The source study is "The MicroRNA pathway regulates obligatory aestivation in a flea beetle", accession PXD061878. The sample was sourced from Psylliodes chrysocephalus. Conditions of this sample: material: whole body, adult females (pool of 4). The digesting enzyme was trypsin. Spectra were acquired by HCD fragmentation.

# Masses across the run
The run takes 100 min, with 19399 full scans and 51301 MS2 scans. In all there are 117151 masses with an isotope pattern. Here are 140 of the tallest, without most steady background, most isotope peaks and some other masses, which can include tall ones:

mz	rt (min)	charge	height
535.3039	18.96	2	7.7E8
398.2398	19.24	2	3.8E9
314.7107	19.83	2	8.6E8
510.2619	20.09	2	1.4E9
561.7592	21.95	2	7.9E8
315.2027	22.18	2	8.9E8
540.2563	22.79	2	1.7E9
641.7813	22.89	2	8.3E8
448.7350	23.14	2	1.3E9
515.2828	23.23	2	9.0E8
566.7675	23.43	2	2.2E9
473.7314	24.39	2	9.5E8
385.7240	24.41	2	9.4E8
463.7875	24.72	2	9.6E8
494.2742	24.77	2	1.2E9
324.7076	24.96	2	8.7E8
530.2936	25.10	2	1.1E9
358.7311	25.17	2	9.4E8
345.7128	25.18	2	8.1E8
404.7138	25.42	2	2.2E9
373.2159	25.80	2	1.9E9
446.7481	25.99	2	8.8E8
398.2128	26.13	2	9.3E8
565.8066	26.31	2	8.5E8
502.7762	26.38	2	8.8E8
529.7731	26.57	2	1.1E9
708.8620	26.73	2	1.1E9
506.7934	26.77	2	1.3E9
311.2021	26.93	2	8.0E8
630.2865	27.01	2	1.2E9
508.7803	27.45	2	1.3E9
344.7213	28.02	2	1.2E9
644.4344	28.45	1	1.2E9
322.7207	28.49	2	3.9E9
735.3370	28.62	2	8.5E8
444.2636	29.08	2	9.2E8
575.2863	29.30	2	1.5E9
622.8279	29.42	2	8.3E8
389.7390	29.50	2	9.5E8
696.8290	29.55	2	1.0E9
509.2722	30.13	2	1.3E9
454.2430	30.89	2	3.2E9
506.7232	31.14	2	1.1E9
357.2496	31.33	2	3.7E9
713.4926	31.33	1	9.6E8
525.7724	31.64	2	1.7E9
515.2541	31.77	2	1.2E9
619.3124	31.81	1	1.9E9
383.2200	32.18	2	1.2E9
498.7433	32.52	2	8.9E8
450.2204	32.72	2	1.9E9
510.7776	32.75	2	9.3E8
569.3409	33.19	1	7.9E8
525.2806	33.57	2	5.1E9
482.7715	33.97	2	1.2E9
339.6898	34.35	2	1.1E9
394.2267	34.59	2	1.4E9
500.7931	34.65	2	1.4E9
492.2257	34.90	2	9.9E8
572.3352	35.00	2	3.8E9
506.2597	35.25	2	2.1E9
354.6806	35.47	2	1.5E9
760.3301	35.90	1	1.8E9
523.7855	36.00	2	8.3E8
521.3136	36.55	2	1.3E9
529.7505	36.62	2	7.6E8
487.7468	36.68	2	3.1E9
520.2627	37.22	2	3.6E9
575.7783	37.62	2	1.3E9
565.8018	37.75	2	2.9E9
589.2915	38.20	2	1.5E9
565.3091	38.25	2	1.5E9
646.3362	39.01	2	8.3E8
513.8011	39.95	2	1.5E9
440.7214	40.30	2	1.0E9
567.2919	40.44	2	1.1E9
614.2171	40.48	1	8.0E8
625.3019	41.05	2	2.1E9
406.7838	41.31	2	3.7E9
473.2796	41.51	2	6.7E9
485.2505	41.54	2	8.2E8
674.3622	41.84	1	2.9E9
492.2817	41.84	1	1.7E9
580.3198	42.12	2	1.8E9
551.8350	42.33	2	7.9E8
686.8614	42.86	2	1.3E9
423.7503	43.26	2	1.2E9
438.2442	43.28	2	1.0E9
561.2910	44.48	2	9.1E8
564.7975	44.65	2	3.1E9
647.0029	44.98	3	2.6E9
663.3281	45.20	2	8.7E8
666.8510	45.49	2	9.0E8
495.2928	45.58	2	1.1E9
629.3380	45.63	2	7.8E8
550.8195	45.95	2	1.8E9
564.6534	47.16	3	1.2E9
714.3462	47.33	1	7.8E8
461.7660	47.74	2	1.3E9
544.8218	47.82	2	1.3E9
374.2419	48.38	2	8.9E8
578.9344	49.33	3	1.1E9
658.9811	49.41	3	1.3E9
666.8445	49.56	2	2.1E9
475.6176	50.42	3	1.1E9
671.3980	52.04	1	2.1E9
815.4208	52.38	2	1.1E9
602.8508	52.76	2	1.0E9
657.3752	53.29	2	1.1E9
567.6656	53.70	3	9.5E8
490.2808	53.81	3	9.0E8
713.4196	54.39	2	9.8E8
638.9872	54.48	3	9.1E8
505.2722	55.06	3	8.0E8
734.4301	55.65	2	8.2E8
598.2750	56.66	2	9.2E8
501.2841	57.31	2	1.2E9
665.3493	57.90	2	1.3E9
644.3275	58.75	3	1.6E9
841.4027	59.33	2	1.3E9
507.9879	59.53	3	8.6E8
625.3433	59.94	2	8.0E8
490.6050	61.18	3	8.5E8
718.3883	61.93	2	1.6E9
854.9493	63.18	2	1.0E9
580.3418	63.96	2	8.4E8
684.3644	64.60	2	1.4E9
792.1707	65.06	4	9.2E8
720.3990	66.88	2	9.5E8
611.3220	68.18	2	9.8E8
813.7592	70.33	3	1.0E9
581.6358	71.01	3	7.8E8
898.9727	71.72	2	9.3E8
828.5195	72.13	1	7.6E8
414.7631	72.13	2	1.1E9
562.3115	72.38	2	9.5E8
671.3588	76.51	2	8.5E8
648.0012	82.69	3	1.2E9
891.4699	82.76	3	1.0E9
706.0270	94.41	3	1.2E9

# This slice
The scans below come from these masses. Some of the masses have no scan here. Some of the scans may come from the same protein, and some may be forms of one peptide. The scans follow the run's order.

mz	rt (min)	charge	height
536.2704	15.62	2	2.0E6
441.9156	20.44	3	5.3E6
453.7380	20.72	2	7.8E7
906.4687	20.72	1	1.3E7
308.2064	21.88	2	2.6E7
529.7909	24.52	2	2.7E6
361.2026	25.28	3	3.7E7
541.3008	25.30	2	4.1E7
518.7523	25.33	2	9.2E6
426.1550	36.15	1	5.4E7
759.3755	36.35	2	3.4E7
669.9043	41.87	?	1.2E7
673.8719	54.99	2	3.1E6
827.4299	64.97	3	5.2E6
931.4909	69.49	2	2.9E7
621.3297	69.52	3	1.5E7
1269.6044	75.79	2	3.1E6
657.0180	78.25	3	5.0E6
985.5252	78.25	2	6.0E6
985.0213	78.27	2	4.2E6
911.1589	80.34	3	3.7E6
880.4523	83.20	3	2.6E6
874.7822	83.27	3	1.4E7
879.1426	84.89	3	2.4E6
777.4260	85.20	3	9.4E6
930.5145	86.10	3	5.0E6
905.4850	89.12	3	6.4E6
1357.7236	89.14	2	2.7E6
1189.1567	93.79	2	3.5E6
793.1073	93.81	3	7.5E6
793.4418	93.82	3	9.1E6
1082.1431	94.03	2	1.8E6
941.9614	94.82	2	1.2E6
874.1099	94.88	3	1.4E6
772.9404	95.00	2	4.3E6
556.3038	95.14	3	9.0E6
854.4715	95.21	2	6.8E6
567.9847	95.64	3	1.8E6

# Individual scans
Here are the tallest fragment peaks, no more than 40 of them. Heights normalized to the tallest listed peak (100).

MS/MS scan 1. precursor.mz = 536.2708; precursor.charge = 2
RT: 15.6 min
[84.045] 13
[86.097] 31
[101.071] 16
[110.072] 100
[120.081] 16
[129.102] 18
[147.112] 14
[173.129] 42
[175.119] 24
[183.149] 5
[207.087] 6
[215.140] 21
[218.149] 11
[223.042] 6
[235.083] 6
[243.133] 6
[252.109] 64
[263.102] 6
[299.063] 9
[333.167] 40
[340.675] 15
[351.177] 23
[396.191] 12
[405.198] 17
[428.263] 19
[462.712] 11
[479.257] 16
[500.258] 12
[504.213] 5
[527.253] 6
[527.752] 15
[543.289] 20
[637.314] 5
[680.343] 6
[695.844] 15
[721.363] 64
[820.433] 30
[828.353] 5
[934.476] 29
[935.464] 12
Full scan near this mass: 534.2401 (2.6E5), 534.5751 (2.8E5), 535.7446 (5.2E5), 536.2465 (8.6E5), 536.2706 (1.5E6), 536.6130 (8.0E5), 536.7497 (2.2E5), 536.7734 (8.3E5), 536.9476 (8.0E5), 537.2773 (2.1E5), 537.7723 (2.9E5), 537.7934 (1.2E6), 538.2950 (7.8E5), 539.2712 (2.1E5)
Candidate sequences:
1. HNVPSQFSR | 0.80
Assigned peaks: y1 = 175.119 | y6 = 721.363 | y7 = 820.433 | y8 = 934.476 | b2 = 252.109 | b3 = 351.177 | b2-NH3 = 235.083 | b3-H2O = 333.167 | parent-NH3 2+ = 527.752 | imm(Q-NH3) = 84.045 | imm(Q) = 101.071 | imm(H) = 110.072 | imm(F) = 120.081

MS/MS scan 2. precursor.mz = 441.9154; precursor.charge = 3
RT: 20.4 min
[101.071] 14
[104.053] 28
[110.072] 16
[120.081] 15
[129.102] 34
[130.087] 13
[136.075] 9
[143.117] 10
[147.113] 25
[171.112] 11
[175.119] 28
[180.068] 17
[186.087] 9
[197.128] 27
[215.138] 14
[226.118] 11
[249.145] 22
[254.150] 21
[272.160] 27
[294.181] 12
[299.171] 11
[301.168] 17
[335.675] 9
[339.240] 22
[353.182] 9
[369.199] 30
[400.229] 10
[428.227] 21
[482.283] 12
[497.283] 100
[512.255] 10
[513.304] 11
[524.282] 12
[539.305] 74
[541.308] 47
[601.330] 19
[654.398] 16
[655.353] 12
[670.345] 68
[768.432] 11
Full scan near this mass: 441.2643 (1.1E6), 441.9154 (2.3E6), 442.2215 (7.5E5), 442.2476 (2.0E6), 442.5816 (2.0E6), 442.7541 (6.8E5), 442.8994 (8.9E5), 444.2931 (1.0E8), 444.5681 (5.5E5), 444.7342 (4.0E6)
Candidate sequences:
1. NKGQLIMGIGHR | 0.99
Assigned peaks: y1 = 175.119 | y3 = 369.199 | y4 = 482.283 | y5 = 539.305 | y6 = 670.345 | y6 2+ = 335.675 | b4 = 428.227 | b5 = 541.308 | b6 = 654.398 | b2-NH3 = 226.118 | b5-NH3 = 524.282 | GQ internal = 186.087 | GQL internal = 299.171 | imm(Q) = 101.071 | imm(M) = 104.053 | imm(H) = 110.072
Likely interfering peptide: LGTLPPQR, 2+, precursor 441.26. Ions: b2 = 171.112 | b3 = 272.160 | y3 = 400.229 | y4 = 497.283 | y7 = 768.432

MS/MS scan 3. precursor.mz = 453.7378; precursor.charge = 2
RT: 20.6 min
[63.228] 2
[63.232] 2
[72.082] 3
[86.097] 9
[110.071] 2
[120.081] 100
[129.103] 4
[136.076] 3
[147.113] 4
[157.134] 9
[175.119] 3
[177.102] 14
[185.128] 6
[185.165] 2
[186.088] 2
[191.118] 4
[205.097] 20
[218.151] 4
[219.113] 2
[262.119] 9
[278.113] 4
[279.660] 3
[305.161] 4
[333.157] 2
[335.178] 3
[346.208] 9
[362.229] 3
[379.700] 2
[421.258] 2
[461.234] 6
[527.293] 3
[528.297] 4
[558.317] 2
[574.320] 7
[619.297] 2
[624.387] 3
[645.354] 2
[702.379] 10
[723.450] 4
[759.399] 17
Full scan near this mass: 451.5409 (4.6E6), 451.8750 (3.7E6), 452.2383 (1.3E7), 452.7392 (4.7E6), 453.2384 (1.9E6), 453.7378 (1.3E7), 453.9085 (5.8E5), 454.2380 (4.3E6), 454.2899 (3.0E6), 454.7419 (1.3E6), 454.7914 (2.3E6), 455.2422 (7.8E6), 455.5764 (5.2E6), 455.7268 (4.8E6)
Candidate sequences:
1. FGGALDGAAK | 0.99
Assigned peaks: y1 = 147.113 | y2 = 218.151 | y4 = 346.208 | y5 = 461.234 | y6 = 574.320 | y7 = 645.354 | y8 = 702.379 | y9 = 759.399 | b2 = 205.097 | b3 = 262.119 | b4 = 333.157 | y1-H2O = 129.103 | a2 = 177.102 | a4 = 305.161 | AL-CO internal = 157.134 | AL internal = 185.128 | GGA internal = 186.088 | imm(L/I) = 86.097 | imm(F) = 120.081

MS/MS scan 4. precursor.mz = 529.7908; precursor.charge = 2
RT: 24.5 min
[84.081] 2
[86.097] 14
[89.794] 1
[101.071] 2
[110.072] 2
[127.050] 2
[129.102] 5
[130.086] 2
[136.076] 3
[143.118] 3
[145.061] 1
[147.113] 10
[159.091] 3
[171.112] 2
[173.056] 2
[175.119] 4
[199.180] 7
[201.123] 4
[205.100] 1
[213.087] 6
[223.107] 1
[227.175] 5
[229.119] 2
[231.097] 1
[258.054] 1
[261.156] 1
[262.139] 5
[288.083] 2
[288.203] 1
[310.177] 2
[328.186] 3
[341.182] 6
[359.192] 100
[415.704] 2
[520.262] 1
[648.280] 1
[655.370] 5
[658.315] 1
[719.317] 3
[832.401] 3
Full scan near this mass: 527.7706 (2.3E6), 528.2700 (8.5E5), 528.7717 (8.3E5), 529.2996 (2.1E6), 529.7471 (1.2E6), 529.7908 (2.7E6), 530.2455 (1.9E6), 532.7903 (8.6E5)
Candidate sequences:
1. LLIAEEENK | 0.99
Assigned peaks: y1 = 147.113 | y2 = 261.156 | y5 = 648.280 | y6 = 719.317 | y7 = 832.401 | b2 = 227.175 | y1-H2O = 129.102 | y1-NH3 = 130.086 | a2 = 199.180 | imm(K-NH3) = 84.081 | imm(L/I) = 86.097

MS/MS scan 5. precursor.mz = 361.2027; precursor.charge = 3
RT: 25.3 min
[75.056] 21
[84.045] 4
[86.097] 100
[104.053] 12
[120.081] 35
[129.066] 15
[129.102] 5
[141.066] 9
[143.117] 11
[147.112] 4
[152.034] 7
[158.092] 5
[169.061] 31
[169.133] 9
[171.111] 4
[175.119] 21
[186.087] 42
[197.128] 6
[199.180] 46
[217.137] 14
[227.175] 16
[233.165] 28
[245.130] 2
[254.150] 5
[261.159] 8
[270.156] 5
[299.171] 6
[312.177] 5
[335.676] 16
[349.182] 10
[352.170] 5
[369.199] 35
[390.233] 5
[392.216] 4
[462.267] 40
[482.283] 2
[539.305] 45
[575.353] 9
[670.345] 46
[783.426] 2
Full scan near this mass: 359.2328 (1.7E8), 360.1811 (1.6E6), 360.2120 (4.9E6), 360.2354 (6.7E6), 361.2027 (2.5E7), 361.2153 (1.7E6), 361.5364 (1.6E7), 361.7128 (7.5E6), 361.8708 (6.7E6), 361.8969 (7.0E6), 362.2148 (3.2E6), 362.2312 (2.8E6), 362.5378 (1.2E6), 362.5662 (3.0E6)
Against scan 2, this peptide measures about 242.14 Da lighter. Recurring here: scan 2's y1, y3, y4, y5, y6 and y6 2+. Shifted by that mass: that scan's b4 to 186.087 (b2 here), b5 to 299.171 (b3 here).
Candidate sequences:
1. GQLIMGIGHR | 0.99
Assigned peaks: y1 = 175.119 | y2 = 312.177 | y3 = 369.199 | y4 = 482.283 | y5 = 539.305 | y5 2+ = 270.156 | y6 = 670.345 | y6 2+ = 335.676 | y7 = 783.426 | y7 2+ = 392.216 | b2 = 186.087 | b3 = 299.171 | y3-NH3 = 352.170 | b2-NH3 = 169.061 | a2 = 158.092 | GI-CO internal = 143.117 | GI internal = 171.111 | LI-CO internal = 199.180 | IM-CO internal = 217.137 | LI internal = 227.175 | IM internal = 245.130 | imm(Q-NH3) = 84.045 | imm(L/I) = 86.097 | imm(M) = 104.053

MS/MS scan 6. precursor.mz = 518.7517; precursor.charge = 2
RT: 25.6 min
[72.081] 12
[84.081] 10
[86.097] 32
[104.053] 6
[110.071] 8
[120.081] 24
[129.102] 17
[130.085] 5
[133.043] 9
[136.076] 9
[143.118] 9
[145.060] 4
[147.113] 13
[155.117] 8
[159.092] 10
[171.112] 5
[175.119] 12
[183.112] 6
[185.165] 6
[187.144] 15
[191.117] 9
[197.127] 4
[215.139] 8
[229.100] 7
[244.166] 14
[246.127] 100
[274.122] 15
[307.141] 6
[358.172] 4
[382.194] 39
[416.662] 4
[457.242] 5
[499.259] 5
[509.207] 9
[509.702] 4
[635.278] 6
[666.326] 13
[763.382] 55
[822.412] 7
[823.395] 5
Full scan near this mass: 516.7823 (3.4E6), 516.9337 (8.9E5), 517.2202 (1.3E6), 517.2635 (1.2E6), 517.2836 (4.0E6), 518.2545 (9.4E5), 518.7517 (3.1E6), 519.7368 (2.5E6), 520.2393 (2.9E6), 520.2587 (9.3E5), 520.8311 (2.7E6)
Candidate sequences:
1. C[Carbamidomethyl]LPPYVC[Carbamidomethyl]K | 0.98
Assigned peaks: y1 = 147.113 | y2 = 307.141 | y5 = 666.326 | y6 = 763.382 | y6 2+ = 382.194 | b2 = 274.122 | y1-H2O = 129.102 | y1-NH3 = 130.085 | a1 = 133.043 | a2 = 246.127 | PPYV internal = 457.242 | imm(V) = 72.081 | imm(K-NH3) = 84.081 | imm(L/I) = 86.097 | imm(Y) = 136.076

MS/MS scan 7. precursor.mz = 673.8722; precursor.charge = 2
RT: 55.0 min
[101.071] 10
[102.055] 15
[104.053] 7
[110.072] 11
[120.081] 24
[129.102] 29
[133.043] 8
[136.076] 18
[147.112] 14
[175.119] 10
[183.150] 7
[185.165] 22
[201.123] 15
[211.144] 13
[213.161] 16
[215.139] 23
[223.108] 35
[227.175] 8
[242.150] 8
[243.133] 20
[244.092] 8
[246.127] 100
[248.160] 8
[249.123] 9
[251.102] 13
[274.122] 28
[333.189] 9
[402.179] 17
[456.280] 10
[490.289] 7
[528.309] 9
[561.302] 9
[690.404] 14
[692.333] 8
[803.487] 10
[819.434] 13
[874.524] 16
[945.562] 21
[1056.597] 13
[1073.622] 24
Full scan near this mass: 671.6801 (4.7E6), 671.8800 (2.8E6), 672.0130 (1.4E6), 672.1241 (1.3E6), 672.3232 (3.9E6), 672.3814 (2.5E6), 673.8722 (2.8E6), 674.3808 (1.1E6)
Candidate sequences:
1. C[Carbamidomethyl]IQAAISLLETK | 0.99
Assigned peaks: y1 = 147.112 | y2 = 248.160 | y4 = 490.289 | y6 = 690.404 | y7 = 803.487 | y8 = 874.524 | y9 = 945.562 | y10 = 1073.622 | b2 = 274.122 | b3 = 402.179 | y1-H2O = 129.102 | y10-NH3 = 1056.597 | y10-H2O 2+ = 528.309 | a1 = 133.043 | a2 = 246.127 | IS internal = 201.123 | LE-CO internal = 215.139 | LL internal = 227.175 | IQ internal = 242.150 | LE internal = 243.133 | imm(Q) = 101.071 | imm(E) = 102.055

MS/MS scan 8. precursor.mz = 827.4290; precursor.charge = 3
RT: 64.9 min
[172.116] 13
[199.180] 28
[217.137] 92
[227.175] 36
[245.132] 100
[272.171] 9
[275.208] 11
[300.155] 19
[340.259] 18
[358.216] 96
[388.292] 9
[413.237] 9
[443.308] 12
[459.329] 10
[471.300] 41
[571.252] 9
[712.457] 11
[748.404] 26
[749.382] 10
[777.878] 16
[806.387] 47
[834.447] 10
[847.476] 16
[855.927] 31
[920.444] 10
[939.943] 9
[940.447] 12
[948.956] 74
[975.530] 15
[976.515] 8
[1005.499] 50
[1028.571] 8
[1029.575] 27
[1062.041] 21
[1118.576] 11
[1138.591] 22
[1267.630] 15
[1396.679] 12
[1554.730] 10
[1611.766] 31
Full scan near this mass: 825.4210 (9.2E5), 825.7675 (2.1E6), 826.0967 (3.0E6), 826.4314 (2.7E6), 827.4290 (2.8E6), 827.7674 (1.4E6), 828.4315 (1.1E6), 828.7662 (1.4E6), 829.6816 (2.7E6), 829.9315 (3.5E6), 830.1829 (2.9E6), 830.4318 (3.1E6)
Candidate sequences:
1. MIILLGEVGGTEEYQVC[Carbamidomethyl]EALKK | 0.99
Assigned peaks: y2 = 275.208 | y3 = 388.292 | y4 = 459.329 | y6 = 748.404 | y7 = 847.476 | y8 = 975.530 | y9 = 1138.591 | y10 = 1267.630 | y11 = 1396.679 | y13 2+ = 777.878 | y14 = 1611.766 | y14 2+ = 806.387 | y15 2+ = 855.927 | y16 2+ = 920.444 | y17 2+ = 948.956 | y18 2+ = 1005.499 | y19 2+ = 1062.041 | y20 2+ = 1118.576 | b2 = 245.132 | b3 = 358.216 | b4 = 471.300 | y17-H2O 2+ = 939.943 | y17-NH3 2+ = 940.447 | a2 = 217.137 | a4 = 443.308 | II-CO internal = 199.180 | II internal = 227.175 | LGE internal = 300.155 | IIL internal = 340.259 | LLGE internal = 413.237

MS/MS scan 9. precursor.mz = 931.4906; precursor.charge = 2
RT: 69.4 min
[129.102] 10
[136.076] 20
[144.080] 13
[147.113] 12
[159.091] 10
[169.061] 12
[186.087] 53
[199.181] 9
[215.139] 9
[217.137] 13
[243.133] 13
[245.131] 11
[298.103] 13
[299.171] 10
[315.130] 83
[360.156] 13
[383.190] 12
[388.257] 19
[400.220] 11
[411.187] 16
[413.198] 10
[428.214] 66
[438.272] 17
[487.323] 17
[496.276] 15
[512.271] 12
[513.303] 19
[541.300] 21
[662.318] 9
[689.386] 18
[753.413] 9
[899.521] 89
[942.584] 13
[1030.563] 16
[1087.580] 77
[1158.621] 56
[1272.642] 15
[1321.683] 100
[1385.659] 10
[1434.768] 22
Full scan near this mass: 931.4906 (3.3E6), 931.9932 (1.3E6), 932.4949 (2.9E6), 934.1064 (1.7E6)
Candidate sequences:
1. GQELIYAGMPISDVLQK | 0.99
Assigned peaks: y1 = 147.113 | y3 = 388.257 | y4 = 487.323 | y6 = 689.386 | y8 = 899.521 | y9 = 1030.563 | y10 = 1087.580 | y11 = 1158.621 | y12 = 1321.683 | y13 = 1434.768 | b2 = 186.087 | b3 = 315.130 | b4 = 428.214 | b5 = 541.300 | y1-H2O = 129.102 | b2-NH3 = 169.061 | b3-NH3 = 298.103 | b4-NH3 = 411.187 | a4 = 400.220 | a5 = 513.303 | EL-CO internal = 215.139 | EL internal = 243.133 | PISDV internal = 512.271 | imm(Y) = 136.076

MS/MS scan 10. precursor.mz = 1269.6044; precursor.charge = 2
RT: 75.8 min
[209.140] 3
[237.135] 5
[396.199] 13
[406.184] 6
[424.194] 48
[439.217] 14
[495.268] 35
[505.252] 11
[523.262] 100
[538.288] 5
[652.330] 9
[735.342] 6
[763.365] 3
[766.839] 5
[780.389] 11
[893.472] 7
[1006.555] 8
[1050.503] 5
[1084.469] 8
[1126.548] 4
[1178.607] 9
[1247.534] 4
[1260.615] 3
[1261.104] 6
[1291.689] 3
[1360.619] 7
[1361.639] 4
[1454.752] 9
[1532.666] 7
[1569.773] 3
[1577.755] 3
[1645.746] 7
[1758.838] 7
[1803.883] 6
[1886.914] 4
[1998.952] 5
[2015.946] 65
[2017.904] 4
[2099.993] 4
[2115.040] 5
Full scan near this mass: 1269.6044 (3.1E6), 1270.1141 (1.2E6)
Candidate sequences:
1. SAGAHVPDSFDYLGDIIQNVYEK | 0.90
Assigned peaks: y3 = 439.217 | y4 = 538.288 | y5 = 652.330 | y6 = 780.389 | y7 = 893.472 | y8 = 1006.555 | y10 = 1178.607 | y11 = 1291.689 | y12 = 1454.752 | y13 = 1569.773 | y15 = 1803.883 | y17 = 2015.946 | y18 = 2115.040 | y19 2+ = 1126.548 | b5 = 424.194 | b6 = 523.262 | b8 = 735.342 | b11 = 1084.469 | b12 = 1247.534 | b13 = 1360.619 | b15 = 1532.666 | b15 2+ = 766.839 | b16 = 1645.746 | b17 = 1758.838 | b20 = 2099.993 | b20 2+ = 1050.503 | y6-NH3 = 763.365 | b5-H2O = 406.184 | b6-H2O = 505.252 | a5 = 396.199 | a6 = 495.268 | parent-H2O 2+ = 1260.615 | parent-NH3 2+ = 1261.104 | HV-CO internal = 209.140 | HV internal = 237.135

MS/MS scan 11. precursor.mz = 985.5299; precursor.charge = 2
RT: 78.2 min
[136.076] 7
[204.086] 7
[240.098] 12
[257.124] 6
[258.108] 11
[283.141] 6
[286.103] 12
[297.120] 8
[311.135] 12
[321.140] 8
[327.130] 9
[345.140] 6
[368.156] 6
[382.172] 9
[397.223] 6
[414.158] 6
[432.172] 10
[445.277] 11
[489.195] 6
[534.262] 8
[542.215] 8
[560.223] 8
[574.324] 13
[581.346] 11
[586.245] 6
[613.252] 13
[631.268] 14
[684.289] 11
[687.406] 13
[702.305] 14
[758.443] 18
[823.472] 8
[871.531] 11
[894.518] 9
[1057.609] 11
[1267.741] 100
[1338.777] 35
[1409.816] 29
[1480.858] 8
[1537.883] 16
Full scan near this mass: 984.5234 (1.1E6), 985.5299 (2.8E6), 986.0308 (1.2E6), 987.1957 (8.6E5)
Candidate sequences:
1. SSEQGAAAPLWLALEANLK selected as M+1 | 0.99
Assigned peaks: y4 = 445.277 | y5 = 574.324 | y6 = 687.406 | y7 = 758.443 | y8 = 871.531 | y9 = 1057.609 | y11 = 1267.741 | y12 = 1338.777 | y13 = 1409.816 | y14 = 1480.858 | y15 = 1537.883 | b4 = 432.172 | b5 = 489.195 | b6 = 560.223 | b7 = 631.268 | b8 = 702.305 | b3-H2O = 286.103 | b4-H2O = 414.158 | b6-H2O = 542.215 | b7-H2O = 613.252 | b8-H2O = 684.289 | EQ-H2O internal = 240.098 | QGA internal = 257.124 | EQ internal = 258.108 | SEQ-H2O internal = 327.130 | SEQ internal = 345.140 | PLW internal = 397.223 | PLWLA internal = 581.346

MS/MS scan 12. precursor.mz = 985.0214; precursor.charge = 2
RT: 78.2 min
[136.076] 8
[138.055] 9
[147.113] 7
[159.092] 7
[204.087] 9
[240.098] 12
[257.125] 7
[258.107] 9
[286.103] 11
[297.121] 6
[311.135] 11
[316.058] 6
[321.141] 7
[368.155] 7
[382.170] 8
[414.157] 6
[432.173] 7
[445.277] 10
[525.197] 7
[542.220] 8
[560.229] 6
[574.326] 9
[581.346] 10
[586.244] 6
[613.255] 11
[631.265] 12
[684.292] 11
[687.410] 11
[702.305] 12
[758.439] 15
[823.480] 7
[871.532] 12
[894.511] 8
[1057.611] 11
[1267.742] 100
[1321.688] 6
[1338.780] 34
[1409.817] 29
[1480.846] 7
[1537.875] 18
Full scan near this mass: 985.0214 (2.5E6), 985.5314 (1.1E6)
Candidate sequences:
1. SSEQGAAAPLWLALEANLK | 0.99
Assigned peaks: y1 = 147.113 | y4 = 445.277 | y5 = 574.326 | y6 = 687.410 | y7 = 758.439 | y8 = 871.532 | y9 = 1057.611 | y11 = 1267.742 | y12 = 1338.780 | y13 = 1409.817 | y14 = 1480.846 | y15 = 1537.875 | b4 = 432.173 | b6 = 560.229 | b7 = 631.265 | b8 = 702.305 | b3-H2O = 286.103 | b4-H2O = 414.157 | b6-H2O = 542.220 | b7-H2O = 613.255 | b8-H2O = 684.292 | EQ-H2O internal = 240.098 | QGA internal = 257.125 | EQ internal = 258.107 | PLWLA internal = 581.346 | imm(W) = 159.092

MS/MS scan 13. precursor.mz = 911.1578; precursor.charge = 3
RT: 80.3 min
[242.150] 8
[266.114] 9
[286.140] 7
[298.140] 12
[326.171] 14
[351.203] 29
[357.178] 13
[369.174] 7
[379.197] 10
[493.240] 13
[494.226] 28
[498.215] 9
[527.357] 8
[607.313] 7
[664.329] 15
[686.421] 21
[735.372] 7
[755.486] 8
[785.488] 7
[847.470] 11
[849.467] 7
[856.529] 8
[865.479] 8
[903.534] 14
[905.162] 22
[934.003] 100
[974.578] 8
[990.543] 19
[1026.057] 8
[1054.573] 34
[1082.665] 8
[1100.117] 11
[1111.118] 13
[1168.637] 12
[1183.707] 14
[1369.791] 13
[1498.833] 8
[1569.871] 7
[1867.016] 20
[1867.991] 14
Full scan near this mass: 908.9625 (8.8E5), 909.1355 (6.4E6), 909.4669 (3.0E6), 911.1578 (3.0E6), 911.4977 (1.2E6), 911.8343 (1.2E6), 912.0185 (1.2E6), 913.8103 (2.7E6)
Candidate sequences:
1. QGPIDLGAIPAEAEWTDIVRPIIEK | 0.99
Assigned peaks: y6 = 755.486 | y9 = 1082.665 | y10 = 1183.707 | y11 = 1369.791 | y12 = 1498.833 | y13 = 1569.871 | y16 = 1867.016 | y16 2+ = 934.003 | y17 2+ = 990.543 | y18 2+ = 1026.057 | y19 2+ = 1054.573 | y20 2+ = 1111.118 | y21 2+ = 1168.637 | y23 3+ = 849.467 | b9 = 865.479 | b3-NH3 = 266.114 | b4-NH3 = 379.197 | b5-H2O = 493.240 | b5-NH3 = 494.226 | b6-NH3 = 607.313 | b7-NH3 = 664.329 | b8-NH3 = 735.372 | b9-H2O = 847.470 | parent-H2O 3+ = 905.162 | LGA internal = 242.150 | DLG internal = 286.140 | PAE internal = 298.140 | PID internal = 326.171 | DLGA internal = 357.178

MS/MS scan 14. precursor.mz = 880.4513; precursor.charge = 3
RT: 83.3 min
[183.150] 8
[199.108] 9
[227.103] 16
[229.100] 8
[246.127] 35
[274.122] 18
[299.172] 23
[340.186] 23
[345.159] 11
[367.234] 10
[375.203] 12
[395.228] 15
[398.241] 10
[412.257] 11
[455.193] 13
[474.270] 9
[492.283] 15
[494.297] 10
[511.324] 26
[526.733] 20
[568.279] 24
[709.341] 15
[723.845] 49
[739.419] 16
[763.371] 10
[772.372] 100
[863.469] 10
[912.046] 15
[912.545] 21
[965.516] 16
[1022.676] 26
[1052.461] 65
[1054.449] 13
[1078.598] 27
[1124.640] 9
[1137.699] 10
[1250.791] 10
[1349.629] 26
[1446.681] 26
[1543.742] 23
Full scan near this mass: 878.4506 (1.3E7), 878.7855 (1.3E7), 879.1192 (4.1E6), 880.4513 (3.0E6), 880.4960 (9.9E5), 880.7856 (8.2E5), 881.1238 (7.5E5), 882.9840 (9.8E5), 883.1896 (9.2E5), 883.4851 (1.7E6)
Candidate sequences:
1. QGIIVPM[Oxidation]PELPPPTVPMDYNWAR selected as M+2 | 0.80
2. QGIIVPMP[Oxidation]ELPPPTVPMDYNWAR selected as M+2 | 0.05
These differ only in where the modification sits.
Assigned peaks (best match): y5 = 709.341 | y8 = 1052.461 | y8 2+ = 526.733 | y11 = 1349.629 | y12 = 1446.681 | y12 2+ = 723.845 | y13 = 1543.742 | y13 2+ = 772.372 | b3 = 299.172 | b4 = 412.257 | b5 = 511.324 | y13-H2O 2+ = 763.371 | b4-NH3 = 395.228 | b5-NH3 = 494.297 | PT internal = 199.108 | PE internal = 227.103 | PM internal = 229.100 | PEL internal = 340.186 | PPPTV internal = 492.283

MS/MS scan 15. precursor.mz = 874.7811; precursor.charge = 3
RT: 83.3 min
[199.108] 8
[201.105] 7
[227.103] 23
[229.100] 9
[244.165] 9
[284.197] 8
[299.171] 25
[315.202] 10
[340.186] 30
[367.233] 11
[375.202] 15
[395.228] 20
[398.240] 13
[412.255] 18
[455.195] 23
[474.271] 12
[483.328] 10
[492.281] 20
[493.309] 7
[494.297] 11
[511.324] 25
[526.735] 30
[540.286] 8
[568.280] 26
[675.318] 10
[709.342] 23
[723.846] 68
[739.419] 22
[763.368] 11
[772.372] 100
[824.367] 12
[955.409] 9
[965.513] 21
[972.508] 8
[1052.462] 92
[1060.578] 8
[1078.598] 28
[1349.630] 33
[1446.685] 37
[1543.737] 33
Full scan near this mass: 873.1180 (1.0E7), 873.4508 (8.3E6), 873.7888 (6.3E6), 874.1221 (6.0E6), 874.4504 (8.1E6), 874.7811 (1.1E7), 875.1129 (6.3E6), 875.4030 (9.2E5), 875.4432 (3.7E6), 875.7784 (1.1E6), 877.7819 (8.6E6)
Candidate sequences:
1. QGIIVPMPELPPPTVPMDYNWAR selected as M+1 | 0.99
Assigned peaks: y5 = 709.342 | y6 = 824.367 | y7 = 955.409 | y8 = 1052.462 | y8 2+ = 526.735 | y11 = 1349.630 | y11 2+ = 675.318 | y12 = 1446.685 | y12 2+ = 723.846 | y13 = 1543.737 | y13 2+ = 772.372 | b3 = 299.171 | b4 = 412.255 | b5 = 511.324 | b7 = 739.419 | b9 = 965.513 | b10 = 1078.598 | y13-H2O 2+ = 763.368 | b4-NH3 = 395.228 | b5-H2O = 493.309 | b5-NH3 = 494.297 | b10-H2O = 1060.578 | a5 = 483.328 | PT internal = 199.108 | PM-CO internal = 201.105 | PE internal = 227.103 | PM internal = 229.100 | GII internal = 284.197 | PEL internal = 340.186 | PMPE internal = 455.195 | PPPTV internal = 492.281 | PMPEL internal = 568.280

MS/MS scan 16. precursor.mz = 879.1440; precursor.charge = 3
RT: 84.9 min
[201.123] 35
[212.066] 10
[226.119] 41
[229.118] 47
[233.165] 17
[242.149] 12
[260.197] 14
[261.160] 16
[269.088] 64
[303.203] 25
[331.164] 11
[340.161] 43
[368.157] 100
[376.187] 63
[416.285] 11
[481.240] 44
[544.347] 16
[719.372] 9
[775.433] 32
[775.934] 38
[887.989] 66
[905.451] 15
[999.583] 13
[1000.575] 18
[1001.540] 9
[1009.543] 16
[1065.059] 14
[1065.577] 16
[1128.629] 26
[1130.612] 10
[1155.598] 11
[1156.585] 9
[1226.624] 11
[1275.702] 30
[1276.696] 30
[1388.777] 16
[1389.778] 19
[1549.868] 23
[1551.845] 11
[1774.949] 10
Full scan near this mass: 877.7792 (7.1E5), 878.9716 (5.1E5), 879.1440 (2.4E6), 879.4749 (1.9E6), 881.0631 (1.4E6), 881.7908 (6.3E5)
Candidate sequences: no confident match

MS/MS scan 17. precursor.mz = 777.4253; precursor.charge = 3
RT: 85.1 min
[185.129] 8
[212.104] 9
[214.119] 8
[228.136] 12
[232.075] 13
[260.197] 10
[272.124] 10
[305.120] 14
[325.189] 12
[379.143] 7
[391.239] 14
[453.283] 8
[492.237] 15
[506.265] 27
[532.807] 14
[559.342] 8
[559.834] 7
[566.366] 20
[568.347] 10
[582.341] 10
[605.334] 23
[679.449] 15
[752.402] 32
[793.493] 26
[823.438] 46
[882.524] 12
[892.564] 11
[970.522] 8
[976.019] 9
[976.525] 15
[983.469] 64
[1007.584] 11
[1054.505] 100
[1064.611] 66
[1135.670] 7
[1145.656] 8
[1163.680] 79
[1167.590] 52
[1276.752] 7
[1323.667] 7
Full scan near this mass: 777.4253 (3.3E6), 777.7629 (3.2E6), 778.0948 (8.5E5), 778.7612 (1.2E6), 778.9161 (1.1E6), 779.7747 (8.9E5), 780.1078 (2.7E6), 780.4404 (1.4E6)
Candidate sequences:
1. KPNLILNVDGVIAC[Carbamidomethyl]AFVDMLK | 0.99
Assigned peaks: y2 = 260.197 | y3 = 391.239 | y4 = 506.265 | y5 = 605.334 | y6 = 752.402 | y7 = 823.438 | y8 = 983.469 | y8 2+ = 492.237 | y9 = 1054.505 | y10 = 1167.590 | y12 = 1323.667 | b4 = 453.283 | b5 = 566.366 | b6 = 679.449 | b7 = 793.493 | b8 = 892.564 | b9 = 1007.584 | b10 = 1064.611 | b10 2+ = 532.807 | b11 = 1163.680 | b11 2+ = 582.341 | b12 = 1276.752 | b18 2+ = 970.522 | b11-H2O = 1145.656 | IA internal = 185.129 | PN internal = 212.104 | NV internal = 214.119 | NL internal = 228.136 | AC[Carbamidomethyl] internal = 232.075 | VDG internal = 272.124 | PNL internal = 325.189 | C[Carbamidomethyl]AF internal = 379.143

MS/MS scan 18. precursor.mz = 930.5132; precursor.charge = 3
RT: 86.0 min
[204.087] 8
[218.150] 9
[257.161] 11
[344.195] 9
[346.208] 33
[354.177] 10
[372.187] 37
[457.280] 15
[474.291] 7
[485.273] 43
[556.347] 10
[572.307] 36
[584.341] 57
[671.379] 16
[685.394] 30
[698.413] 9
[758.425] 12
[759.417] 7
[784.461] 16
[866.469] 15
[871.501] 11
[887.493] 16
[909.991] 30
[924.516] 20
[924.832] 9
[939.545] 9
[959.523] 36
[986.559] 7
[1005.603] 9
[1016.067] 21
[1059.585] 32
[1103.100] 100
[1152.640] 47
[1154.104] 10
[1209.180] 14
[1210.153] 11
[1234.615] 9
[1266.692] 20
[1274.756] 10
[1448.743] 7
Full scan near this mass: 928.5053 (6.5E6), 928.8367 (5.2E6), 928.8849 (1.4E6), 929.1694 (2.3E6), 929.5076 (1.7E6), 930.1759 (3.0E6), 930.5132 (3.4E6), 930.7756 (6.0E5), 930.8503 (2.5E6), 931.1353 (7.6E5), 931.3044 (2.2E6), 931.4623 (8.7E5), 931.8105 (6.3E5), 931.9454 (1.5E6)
Candidate sequences:
1. AGKDLVSSLVSGLLTIGDRFGGALDGAAK selected as M+1 | 0.90
Assigned peaks: y2 = 218.150 | y4 = 346.208 | y13 = 1234.615 | y15 = 1448.743 | y18 2+ = 866.469 | y19 2+ = 909.991 | y20 2+ = 959.523 | y21 2+ = 1016.067 | y22 2+ = 1059.585 | y23 2+ = 1103.100 | y24 2+ = 1152.640 | y25 2+ = 1209.180 | y26 2+ = 1266.692 | y27 3+ = 887.493 | b3 = 257.161 | b4 = 372.187 | b5 = 485.273 | b6 = 584.341 | b7 = 671.379 | b9 = 871.501 | b4-H2O = 354.177 | a4 = 344.195 | a5 = 457.280 | a6 = 556.347 | parent-NH3 3+ = 924.516

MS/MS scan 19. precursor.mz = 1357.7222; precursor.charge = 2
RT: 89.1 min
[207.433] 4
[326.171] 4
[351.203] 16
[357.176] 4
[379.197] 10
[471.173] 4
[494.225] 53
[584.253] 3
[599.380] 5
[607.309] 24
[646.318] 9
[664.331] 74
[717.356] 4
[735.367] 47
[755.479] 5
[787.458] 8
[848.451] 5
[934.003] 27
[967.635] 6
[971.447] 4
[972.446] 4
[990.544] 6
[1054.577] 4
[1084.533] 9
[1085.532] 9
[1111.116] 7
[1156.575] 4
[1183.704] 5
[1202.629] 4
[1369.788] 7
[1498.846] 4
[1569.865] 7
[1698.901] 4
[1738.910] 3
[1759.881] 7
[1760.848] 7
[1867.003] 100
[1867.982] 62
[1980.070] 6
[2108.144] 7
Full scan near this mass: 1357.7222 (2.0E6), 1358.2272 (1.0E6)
Relative to scan 13, this peptide measures about 17.02 Da lighter. The peaks in common include scan 13's y10, y11, y13, y16, y16 2+, y17 2+, y19 2+ and y20 2+. Moved by the same mass: scan 13's b9 to 848.451.
Candidate sequences:
1. [Gln->pyro-Glu]-QGPIDLGAIPAEAEWTDIVRPIIEK | 0.99
Assigned peaks: y5 = 599.380 | y6 = 755.479 | y8 = 967.635 | y10 = 1183.704 | y11 = 1369.788 | y13 = 1569.865 | y14 = 1698.901 | y16 = 1867.003 | y16 2+ = 934.003 | y17 = 1980.070 | y17 2+ = 990.544 | y19 = 2108.144 | y19 2+ = 1054.577 | y20 2+ = 1111.116 | b4 = 379.197 | b5 = 494.225 | b6 = 607.309 | b7 = 664.331 | b8 = 735.367 | b9 = 848.451 | b7-H2O = 646.318 | b8-H2O = 717.356 | a4 = 351.203 | PID internal = 326.171 | DLGA internal = 357.176

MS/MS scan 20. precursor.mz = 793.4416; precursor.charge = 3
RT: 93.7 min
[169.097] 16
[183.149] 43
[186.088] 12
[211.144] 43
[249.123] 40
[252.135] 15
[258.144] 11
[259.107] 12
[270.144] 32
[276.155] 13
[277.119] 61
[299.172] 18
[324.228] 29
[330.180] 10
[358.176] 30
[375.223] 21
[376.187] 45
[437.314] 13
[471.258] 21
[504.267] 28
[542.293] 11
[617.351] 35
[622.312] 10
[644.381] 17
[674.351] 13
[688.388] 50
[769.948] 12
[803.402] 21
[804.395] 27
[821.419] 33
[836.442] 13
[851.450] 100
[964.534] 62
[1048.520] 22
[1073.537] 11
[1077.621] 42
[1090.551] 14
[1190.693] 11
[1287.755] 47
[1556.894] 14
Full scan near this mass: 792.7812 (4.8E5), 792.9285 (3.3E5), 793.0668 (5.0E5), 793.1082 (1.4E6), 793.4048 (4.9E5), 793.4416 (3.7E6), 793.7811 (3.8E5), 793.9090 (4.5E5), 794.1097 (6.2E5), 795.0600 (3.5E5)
Candidate sequences:
1. EFVIANFPATPLLLYALEVEK selected as M+1 | 0.99
Assigned peaks: y2 = 276.155 | y3 = 375.223 | y4 = 504.267 | y5 = 617.351 | y6 = 688.388 | y7 = 851.450 | y8 = 964.534 | y9 = 1077.621 | y10 = 1190.693 | y11 = 1287.755 | y11 2+ = 644.381 | y14 = 1556.894 | b2 = 277.119 | b3 = 376.187 | b6 = 674.351 | b7 = 821.419 | b10 = 1090.551 | y2-H2O = 258.144 | y14-H2O 2+ = 769.948 | b2-H2O = 259.107 | b3-H2O = 358.176 | b4-H2O = 471.258 | b5-H2O = 542.293 | b7-H2O = 803.402 | b7-NH3 = 804.395 | b10-NH3 = 1073.537 | a2 = 249.123 | PA internal = 169.097 | PL-CO internal = 183.149 | AN internal = 186.088 | PL internal = 211.144 | PAT-H2O internal = 252.135 | PAT internal = 270.144 | IAN internal = 299.172 | PLL internal = 324.228 | PLLL internal = 437.314

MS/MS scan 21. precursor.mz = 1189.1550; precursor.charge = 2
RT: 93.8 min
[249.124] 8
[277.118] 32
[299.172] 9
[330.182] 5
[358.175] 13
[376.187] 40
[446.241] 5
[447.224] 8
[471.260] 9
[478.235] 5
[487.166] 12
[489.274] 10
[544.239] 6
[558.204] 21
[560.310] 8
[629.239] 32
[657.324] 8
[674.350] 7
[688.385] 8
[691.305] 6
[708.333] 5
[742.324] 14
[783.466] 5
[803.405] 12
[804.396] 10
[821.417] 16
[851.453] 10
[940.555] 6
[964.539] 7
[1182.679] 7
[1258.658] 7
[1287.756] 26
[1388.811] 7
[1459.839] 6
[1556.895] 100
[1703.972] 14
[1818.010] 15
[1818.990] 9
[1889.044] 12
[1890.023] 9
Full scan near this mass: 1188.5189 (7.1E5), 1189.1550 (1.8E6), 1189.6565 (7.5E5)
Candidate sequences:
1. EFVIANFPATPLLLYALEVEK | 0.99
Assigned peaks: y6 = 688.385 | y7 = 851.453 | y8 = 964.539 | y11 = 1287.756 | y12 = 1388.811 | y13 = 1459.839 | y14 = 1556.895 | y15 = 1703.972 | y16 = 1818.010 | y17 = 1889.044 | b2 = 277.118 | b3 = 376.187 | b4 = 489.274 | b5 = 560.310 | b6 = 674.350 | b7 = 821.417 | b3-H2O = 358.175 | b4-H2O = 471.260 | b6-NH3 = 657.324 | b7-H2O = 803.405 | b7-NH3 = 804.396 | a2 = 249.124 | IAN internal = 299.172 | IANF internal = 446.241

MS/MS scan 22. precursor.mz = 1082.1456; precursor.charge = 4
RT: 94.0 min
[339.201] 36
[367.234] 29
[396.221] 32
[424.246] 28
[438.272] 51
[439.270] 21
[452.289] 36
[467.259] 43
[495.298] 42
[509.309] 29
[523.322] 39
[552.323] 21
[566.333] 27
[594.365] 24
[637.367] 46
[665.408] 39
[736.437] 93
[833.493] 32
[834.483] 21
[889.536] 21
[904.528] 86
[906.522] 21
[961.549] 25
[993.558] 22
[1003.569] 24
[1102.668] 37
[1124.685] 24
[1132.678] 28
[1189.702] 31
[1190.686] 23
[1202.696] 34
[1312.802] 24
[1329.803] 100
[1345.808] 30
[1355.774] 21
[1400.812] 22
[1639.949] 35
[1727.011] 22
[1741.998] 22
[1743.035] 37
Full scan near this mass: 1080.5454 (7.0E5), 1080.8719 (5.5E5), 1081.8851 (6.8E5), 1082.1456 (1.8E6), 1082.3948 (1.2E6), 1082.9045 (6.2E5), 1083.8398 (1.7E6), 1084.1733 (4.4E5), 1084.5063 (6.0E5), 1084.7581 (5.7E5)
Candidate sequences: none found

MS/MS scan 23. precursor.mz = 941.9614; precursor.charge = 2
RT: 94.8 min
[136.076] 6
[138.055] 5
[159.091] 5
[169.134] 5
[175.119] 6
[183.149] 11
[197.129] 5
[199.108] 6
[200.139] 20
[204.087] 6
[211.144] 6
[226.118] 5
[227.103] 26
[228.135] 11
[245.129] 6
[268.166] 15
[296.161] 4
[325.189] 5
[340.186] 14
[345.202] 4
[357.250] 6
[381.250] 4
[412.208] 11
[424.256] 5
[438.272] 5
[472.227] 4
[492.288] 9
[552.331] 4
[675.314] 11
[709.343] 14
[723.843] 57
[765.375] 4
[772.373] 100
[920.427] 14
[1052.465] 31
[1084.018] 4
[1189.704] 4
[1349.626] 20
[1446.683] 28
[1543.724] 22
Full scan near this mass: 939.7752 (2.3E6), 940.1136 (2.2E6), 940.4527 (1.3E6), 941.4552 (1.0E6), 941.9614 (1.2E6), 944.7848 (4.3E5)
Candidate sequences:
1. PELPPPTVPMDYNWAR | 0.90
Assigned peaks: y1 = 175.119 | y5 = 709.343 | y8 = 1052.465 | y11 = 1349.626 | y11 2+ = 675.314 | y12 = 1446.683 | y12 2+ = 723.843 | y13 = 1543.724 | y13 2+ = 772.373 | b2 = 227.103 | b3 = 340.186 | a2 = 199.108 | VP-CO internal = 169.134 | LP-CO internal = 183.149 | VP internal = 197.129 | LP internal = 211.144 | PPT internal = 296.161 | imm(Y) = 136.076 | imm(W) = 159.091

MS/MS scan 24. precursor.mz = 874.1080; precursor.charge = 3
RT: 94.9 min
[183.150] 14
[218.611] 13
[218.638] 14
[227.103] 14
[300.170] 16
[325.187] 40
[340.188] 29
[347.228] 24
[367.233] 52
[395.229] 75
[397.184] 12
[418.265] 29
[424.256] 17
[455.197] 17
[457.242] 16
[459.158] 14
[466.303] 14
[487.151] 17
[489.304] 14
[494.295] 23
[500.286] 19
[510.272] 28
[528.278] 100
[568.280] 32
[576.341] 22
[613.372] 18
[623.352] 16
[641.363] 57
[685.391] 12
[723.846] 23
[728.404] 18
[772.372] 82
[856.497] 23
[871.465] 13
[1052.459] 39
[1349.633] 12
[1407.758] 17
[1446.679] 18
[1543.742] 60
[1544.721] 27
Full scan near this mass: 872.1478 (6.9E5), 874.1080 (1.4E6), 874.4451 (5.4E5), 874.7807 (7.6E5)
Candidate sequences:
1. Q[Ammonia-loss]GIIVPM[Oxidation]PELPPPTVPMDYNWAR | 0.35
Assigned peaks: y8 = 1052.459 | y11 = 1349.633 | y12 = 1446.679 | y12 2+ = 723.846 | y13 = 1543.742 | y13 2+ = 772.372 | b4 = 395.229 | b5 = 494.295 | a4 = 367.233 | a5 = 466.303 | PEL internal = 340.188

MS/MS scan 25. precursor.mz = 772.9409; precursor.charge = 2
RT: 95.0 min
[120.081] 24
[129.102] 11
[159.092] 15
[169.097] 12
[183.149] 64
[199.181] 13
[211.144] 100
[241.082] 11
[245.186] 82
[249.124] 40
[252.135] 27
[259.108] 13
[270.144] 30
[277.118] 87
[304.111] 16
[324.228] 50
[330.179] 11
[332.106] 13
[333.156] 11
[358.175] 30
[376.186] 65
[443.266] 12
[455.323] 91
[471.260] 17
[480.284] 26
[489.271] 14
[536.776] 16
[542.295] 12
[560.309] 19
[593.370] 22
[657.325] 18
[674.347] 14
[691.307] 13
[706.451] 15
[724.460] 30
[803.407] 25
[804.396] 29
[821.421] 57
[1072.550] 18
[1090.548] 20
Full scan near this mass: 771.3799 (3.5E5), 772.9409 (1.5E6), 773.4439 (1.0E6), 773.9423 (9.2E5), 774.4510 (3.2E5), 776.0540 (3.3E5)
Relative to scan 21, this peptide measures about 832.43 Da lighter. The peaks in common include that scan's b2, b3, b4, b5, b6 and b7. Moved by the same mass: that scan's y11 to 455.323 (y4 here), y14 to 724.460 (y7 here).
Candidate sequences:
1. EFVIANFPATPLLL | 0.99
Assigned peaks: y2 = 245.186 | y4 = 455.323 | y7 = 724.460 | b2 = 277.118 | b3 = 376.186 | b4 = 489.271 | b5 = 560.309 | b6 = 674.347 | b7 = 821.421 | b10 = 1090.548 | y7-H2O = 706.451 | b2-H2O = 259.108 | b3-H2O = 358.175 | b4-H2O = 471.260 | b5-H2O = 542.295 | b6-NH3 = 657.325 | b7-H2O = 803.407 | b7-NH3 = 804.396 | b10-H2O = 1072.550 | a2 = 249.124 | PA internal = 169.097 | PL-CO internal = 183.149 | PL internal = 211.144 | PAT-H2O internal = 252.135 | PAT internal = 270.144 | PLL internal = 324.228 | ANF internal = 333.156 | PATPL internal = 480.284 | imm(F) = 120.081

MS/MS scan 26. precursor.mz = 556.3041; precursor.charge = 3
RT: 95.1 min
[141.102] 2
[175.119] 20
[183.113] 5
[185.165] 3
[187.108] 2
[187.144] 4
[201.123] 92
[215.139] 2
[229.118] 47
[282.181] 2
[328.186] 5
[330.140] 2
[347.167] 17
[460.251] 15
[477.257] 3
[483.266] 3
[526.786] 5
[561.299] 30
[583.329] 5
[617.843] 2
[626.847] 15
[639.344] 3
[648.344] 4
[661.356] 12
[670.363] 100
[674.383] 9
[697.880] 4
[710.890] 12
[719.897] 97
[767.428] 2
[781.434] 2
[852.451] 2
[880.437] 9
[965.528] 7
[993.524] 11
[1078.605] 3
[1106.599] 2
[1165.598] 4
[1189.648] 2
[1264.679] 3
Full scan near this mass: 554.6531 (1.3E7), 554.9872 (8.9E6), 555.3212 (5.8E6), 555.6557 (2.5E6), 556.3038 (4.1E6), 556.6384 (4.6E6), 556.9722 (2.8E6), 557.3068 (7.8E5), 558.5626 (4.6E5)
Candidate sequences: unknown

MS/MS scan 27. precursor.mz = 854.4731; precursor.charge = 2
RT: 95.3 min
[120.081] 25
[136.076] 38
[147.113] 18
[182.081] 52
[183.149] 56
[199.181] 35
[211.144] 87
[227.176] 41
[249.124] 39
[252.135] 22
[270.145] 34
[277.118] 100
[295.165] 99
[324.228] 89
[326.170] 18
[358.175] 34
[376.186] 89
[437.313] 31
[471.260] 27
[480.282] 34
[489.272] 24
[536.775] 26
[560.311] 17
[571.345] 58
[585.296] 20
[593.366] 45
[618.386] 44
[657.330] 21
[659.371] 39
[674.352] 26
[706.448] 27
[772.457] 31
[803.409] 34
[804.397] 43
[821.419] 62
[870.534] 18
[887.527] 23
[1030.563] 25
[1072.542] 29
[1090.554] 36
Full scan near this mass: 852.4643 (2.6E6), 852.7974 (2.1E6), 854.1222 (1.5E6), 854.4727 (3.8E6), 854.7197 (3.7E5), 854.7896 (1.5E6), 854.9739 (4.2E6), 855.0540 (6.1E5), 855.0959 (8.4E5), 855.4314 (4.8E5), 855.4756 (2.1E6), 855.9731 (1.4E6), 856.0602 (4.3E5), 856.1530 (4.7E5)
Against scan 25, the neutral mass is about 163.06 Da heavier. The peaks in common include that scan's b2, b3, b4, b5, b6, b7 and b10. Moved by the same mass: that scan's y4 to 618.386 (y5 here), y7 to 887.527 (y8 here).
Candidate sequences:
1. EFVIANFPATPLLLY | 0.99
Assigned peaks: y1 = 182.081 | y2 = 295.165 | y5 = 618.386 | y8 = 887.527 | b2 = 277.118 | b3 = 376.186 | b4 = 489.272 | b5 = 560.311 | b6 = 674.352 | b7 = 821.419 | b10 = 1090.554 | y7-H2O = 772.457 | b3-H2O = 358.175 | b4-H2O = 471.260 | b6-NH3 = 657.330 | b7-H2O = 803.409 | b7-NH3 = 804.397 | b10-H2O = 1072.542 | a2 = 249.124 | PL-CO internal = 183.149 | LL-CO internal = 199.181 | PL internal = 211.144 | LL internal = 227.176 | PAT-H2O internal = 252.135 | PAT internal = 270.145 | PLL internal = 324.228 | PLLL internal = 437.313 | PATPL internal = 480.282 | PATPLL internal = 593.366 | imm(F) = 120.081 | imm(Y) = 136.076

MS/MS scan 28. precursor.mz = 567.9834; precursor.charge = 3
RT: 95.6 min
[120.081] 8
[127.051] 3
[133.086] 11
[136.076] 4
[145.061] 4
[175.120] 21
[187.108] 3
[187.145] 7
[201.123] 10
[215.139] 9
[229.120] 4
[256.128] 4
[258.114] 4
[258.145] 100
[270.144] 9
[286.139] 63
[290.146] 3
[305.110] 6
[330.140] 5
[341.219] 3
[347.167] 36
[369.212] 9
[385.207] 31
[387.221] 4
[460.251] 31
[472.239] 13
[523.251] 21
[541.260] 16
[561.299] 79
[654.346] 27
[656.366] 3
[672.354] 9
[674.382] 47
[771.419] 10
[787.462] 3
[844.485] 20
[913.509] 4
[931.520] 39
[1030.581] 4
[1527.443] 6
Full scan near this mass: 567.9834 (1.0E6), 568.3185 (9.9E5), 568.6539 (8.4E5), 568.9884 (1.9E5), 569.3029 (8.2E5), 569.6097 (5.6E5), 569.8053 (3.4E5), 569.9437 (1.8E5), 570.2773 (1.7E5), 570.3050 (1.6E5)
Candidate sequences:
1. [Carbamidomethyl]-DLVSSLVSGLLTIGDR | 0.70
Assigned peaks: y1 = 175.120 | y2 = 290.146 | y3 = 347.167 | y4 = 460.251 | y5 = 561.299 | y6 = 674.382 | y7 = 787.462 | y8 = 844.485 | y9 = 931.520 | y10 = 1030.581 | b2 = 286.139 | b3 = 385.207 | b4 = 472.239 | b6 = 672.354 | b7 = 771.419 | y3-NH3 = 330.140 | y6-H2O = 656.366 | y9-H2O = 913.509 | b5-H2O = 541.260 | b6-H2O = 654.346 | a1 = 145.061 | a2 = 258.145 | VS internal = 187.108 | LT-CO internal = 187.145 | SL internal = 201.123 | LT internal = 215.139 | LVSS internal = 387.221

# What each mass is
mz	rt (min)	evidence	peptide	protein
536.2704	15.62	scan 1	HNVPSQFSR (uncertain)	BAG domain-containing protein (A0A9P0GF97), if the peptide is right
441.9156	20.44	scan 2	NKGQLIMGIGHR	ATP-citrate synthase (A0A9P0CK62)
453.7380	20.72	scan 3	FGGALDGAAK	ATP-citrate synthase (A0A9P0CK62)
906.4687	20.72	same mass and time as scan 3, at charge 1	FGGALDGAAK	ATP-citrate synthase (A0A9P0CK62)
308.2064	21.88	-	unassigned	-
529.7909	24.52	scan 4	LLIAEEENK	Ubiquitin carboxyl-terminal hydrolase (A0A9P0CF93)
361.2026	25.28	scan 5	GQLIMGIGHR	ATP-citrate synthase (A0A9P0CK62)
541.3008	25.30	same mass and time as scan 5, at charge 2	GQLIMGIGHR	ATP-citrate synthase (A0A9P0CK62)
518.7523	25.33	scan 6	C[Carbamidomethyl]LPPYVC[Carbamidomethyl]K	ATP-citrate synthase (A0A9P0CK62)
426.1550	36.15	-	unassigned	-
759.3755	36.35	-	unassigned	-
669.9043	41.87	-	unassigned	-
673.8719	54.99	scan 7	C[Carbamidomethyl]IQAAISLLETK	BAG domain-containing protein (A0A9P0GF97)
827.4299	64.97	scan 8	MIILLGEVGGTEEYQVC[Carbamidomethyl]EALKK	ATP-citrate synthase (A0A9P0CK62)
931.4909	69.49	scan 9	GQELIYAGMPISDVLQK	ATP-citrate synthase (A0A9P0CK62)
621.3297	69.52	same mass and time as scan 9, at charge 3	GQELIYAGMPISDVLQK	ATP-citrate synthase (A0A9P0CK62)
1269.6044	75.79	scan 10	SAGAHVPDSFDYLGDIIQNVYEK	ATP-citrate synthase (A0A9P0CK62)
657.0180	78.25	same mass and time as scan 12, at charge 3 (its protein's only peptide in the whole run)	SSEQGAAAPLWLALEANLK	carbonyl reductase (NADPH) (A0A9P0G7H6) (rests on one peptide)
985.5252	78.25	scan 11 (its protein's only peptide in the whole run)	SSEQGAAAPLWLALEANLK selected as M+1	carbonyl reductase (NADPH) (A0A9P0G7H6) (rests on one peptide)
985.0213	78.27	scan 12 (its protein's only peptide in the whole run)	SSEQGAAAPLWLALEANLK	carbonyl reductase (NADPH) (A0A9P0G7H6) (rests on one peptide)
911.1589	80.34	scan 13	QGPIDLGAIPAEAEWTDIVRPIIEK	Ubiquitin carboxyl-terminal hydrolase (A0A9P0CF93)
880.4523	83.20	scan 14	QGIIVPM[Oxidation]PELPPPTVPMDYNWAR selected as M+2 (site uncertain)	ATP-citrate synthase (A0A9P0CK62)
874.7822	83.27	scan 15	QGIIVPMPELPPPTVPMDYNWAR selected as M+1	ATP-citrate synthase (A0A9P0CK62)
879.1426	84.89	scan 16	unassigned	-
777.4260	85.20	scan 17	KPNLILNVDGVIAC[Carbamidomethyl]AFVDMLK	ATP-citrate synthase (A0A9P0CK62)
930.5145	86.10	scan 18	AGKDLVSSLVSGLLTIGDRFGGALDGAAK selected as M+1	ATP-citrate synthase (A0A9P0CK62)
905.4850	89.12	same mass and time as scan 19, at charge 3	[Gln->pyro-Glu]-QGPIDLGAIPAEAEWTDIVRPIIEK	Ubiquitin carboxyl-terminal hydrolase (A0A9P0CF93)
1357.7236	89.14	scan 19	[Gln->pyro-Glu]-QGPIDLGAIPAEAEWTDIVRPIIEK	Ubiquitin carboxyl-terminal hydrolase (A0A9P0CF93)
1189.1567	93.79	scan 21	EFVIANFPATPLLLYALEVEK	ATP-citrate synthase (A0A9P0CK62)
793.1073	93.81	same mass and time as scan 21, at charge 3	EFVIANFPATPLLLYALEVEK	ATP-citrate synthase (A0A9P0CK62)
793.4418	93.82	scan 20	EFVIANFPATPLLLYALEVEK selected as M+1	ATP-citrate synthase (A0A9P0CK62)
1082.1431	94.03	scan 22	unassigned	-
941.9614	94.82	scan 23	PELPPPTVPMDYNWAR	ATP-citrate synthase (A0A9P0CK62)
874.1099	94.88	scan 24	Q[Ammonia-loss]GIIVPM[Oxidation]PELPPPTVPMDYNWAR (only a guess)	ATP-citrate synthase (A0A9P0CK62), if the peptide is right
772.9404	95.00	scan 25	EFVIANFPATPLLL	ATP-citrate synthase (A0A9P0CK62)
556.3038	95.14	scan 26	unassigned	-
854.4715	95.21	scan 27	EFVIANFPATPLLLY	ATP-citrate synthase (A0A9P0CK62)
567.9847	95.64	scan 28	[Carbamidomethyl]-DLVSSLVSGLLTIGDR (uncertain)	ATP-citrate synthase (A0A9P0CK62), if the peptide is right

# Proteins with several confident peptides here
- Scans 2, 3, 5, 6, 8, 9, 10, 14, 15, 17, 18, 20, 21, 23, 25 and 27: 14 peptides of ATP-citrate synthase (PSYICH_LOCUS3022, A0A9P0CK62). These scans cover residues 710-731, 779-801, 805-827, 847-863, 879-886, 914-942, 963-974, 990-1010 and 1016-1036 of its 1101 residues. Scans 24 and 28 may belong here too.
- Scans 4, 13 and 19: 2 peptides of Ubiquitin carboxyl-terminal hydrolase (PSYICH_LOCUS2372, A0A9P0CF93). These scans cover residues 183-207 and 261-269 of its 322 residues.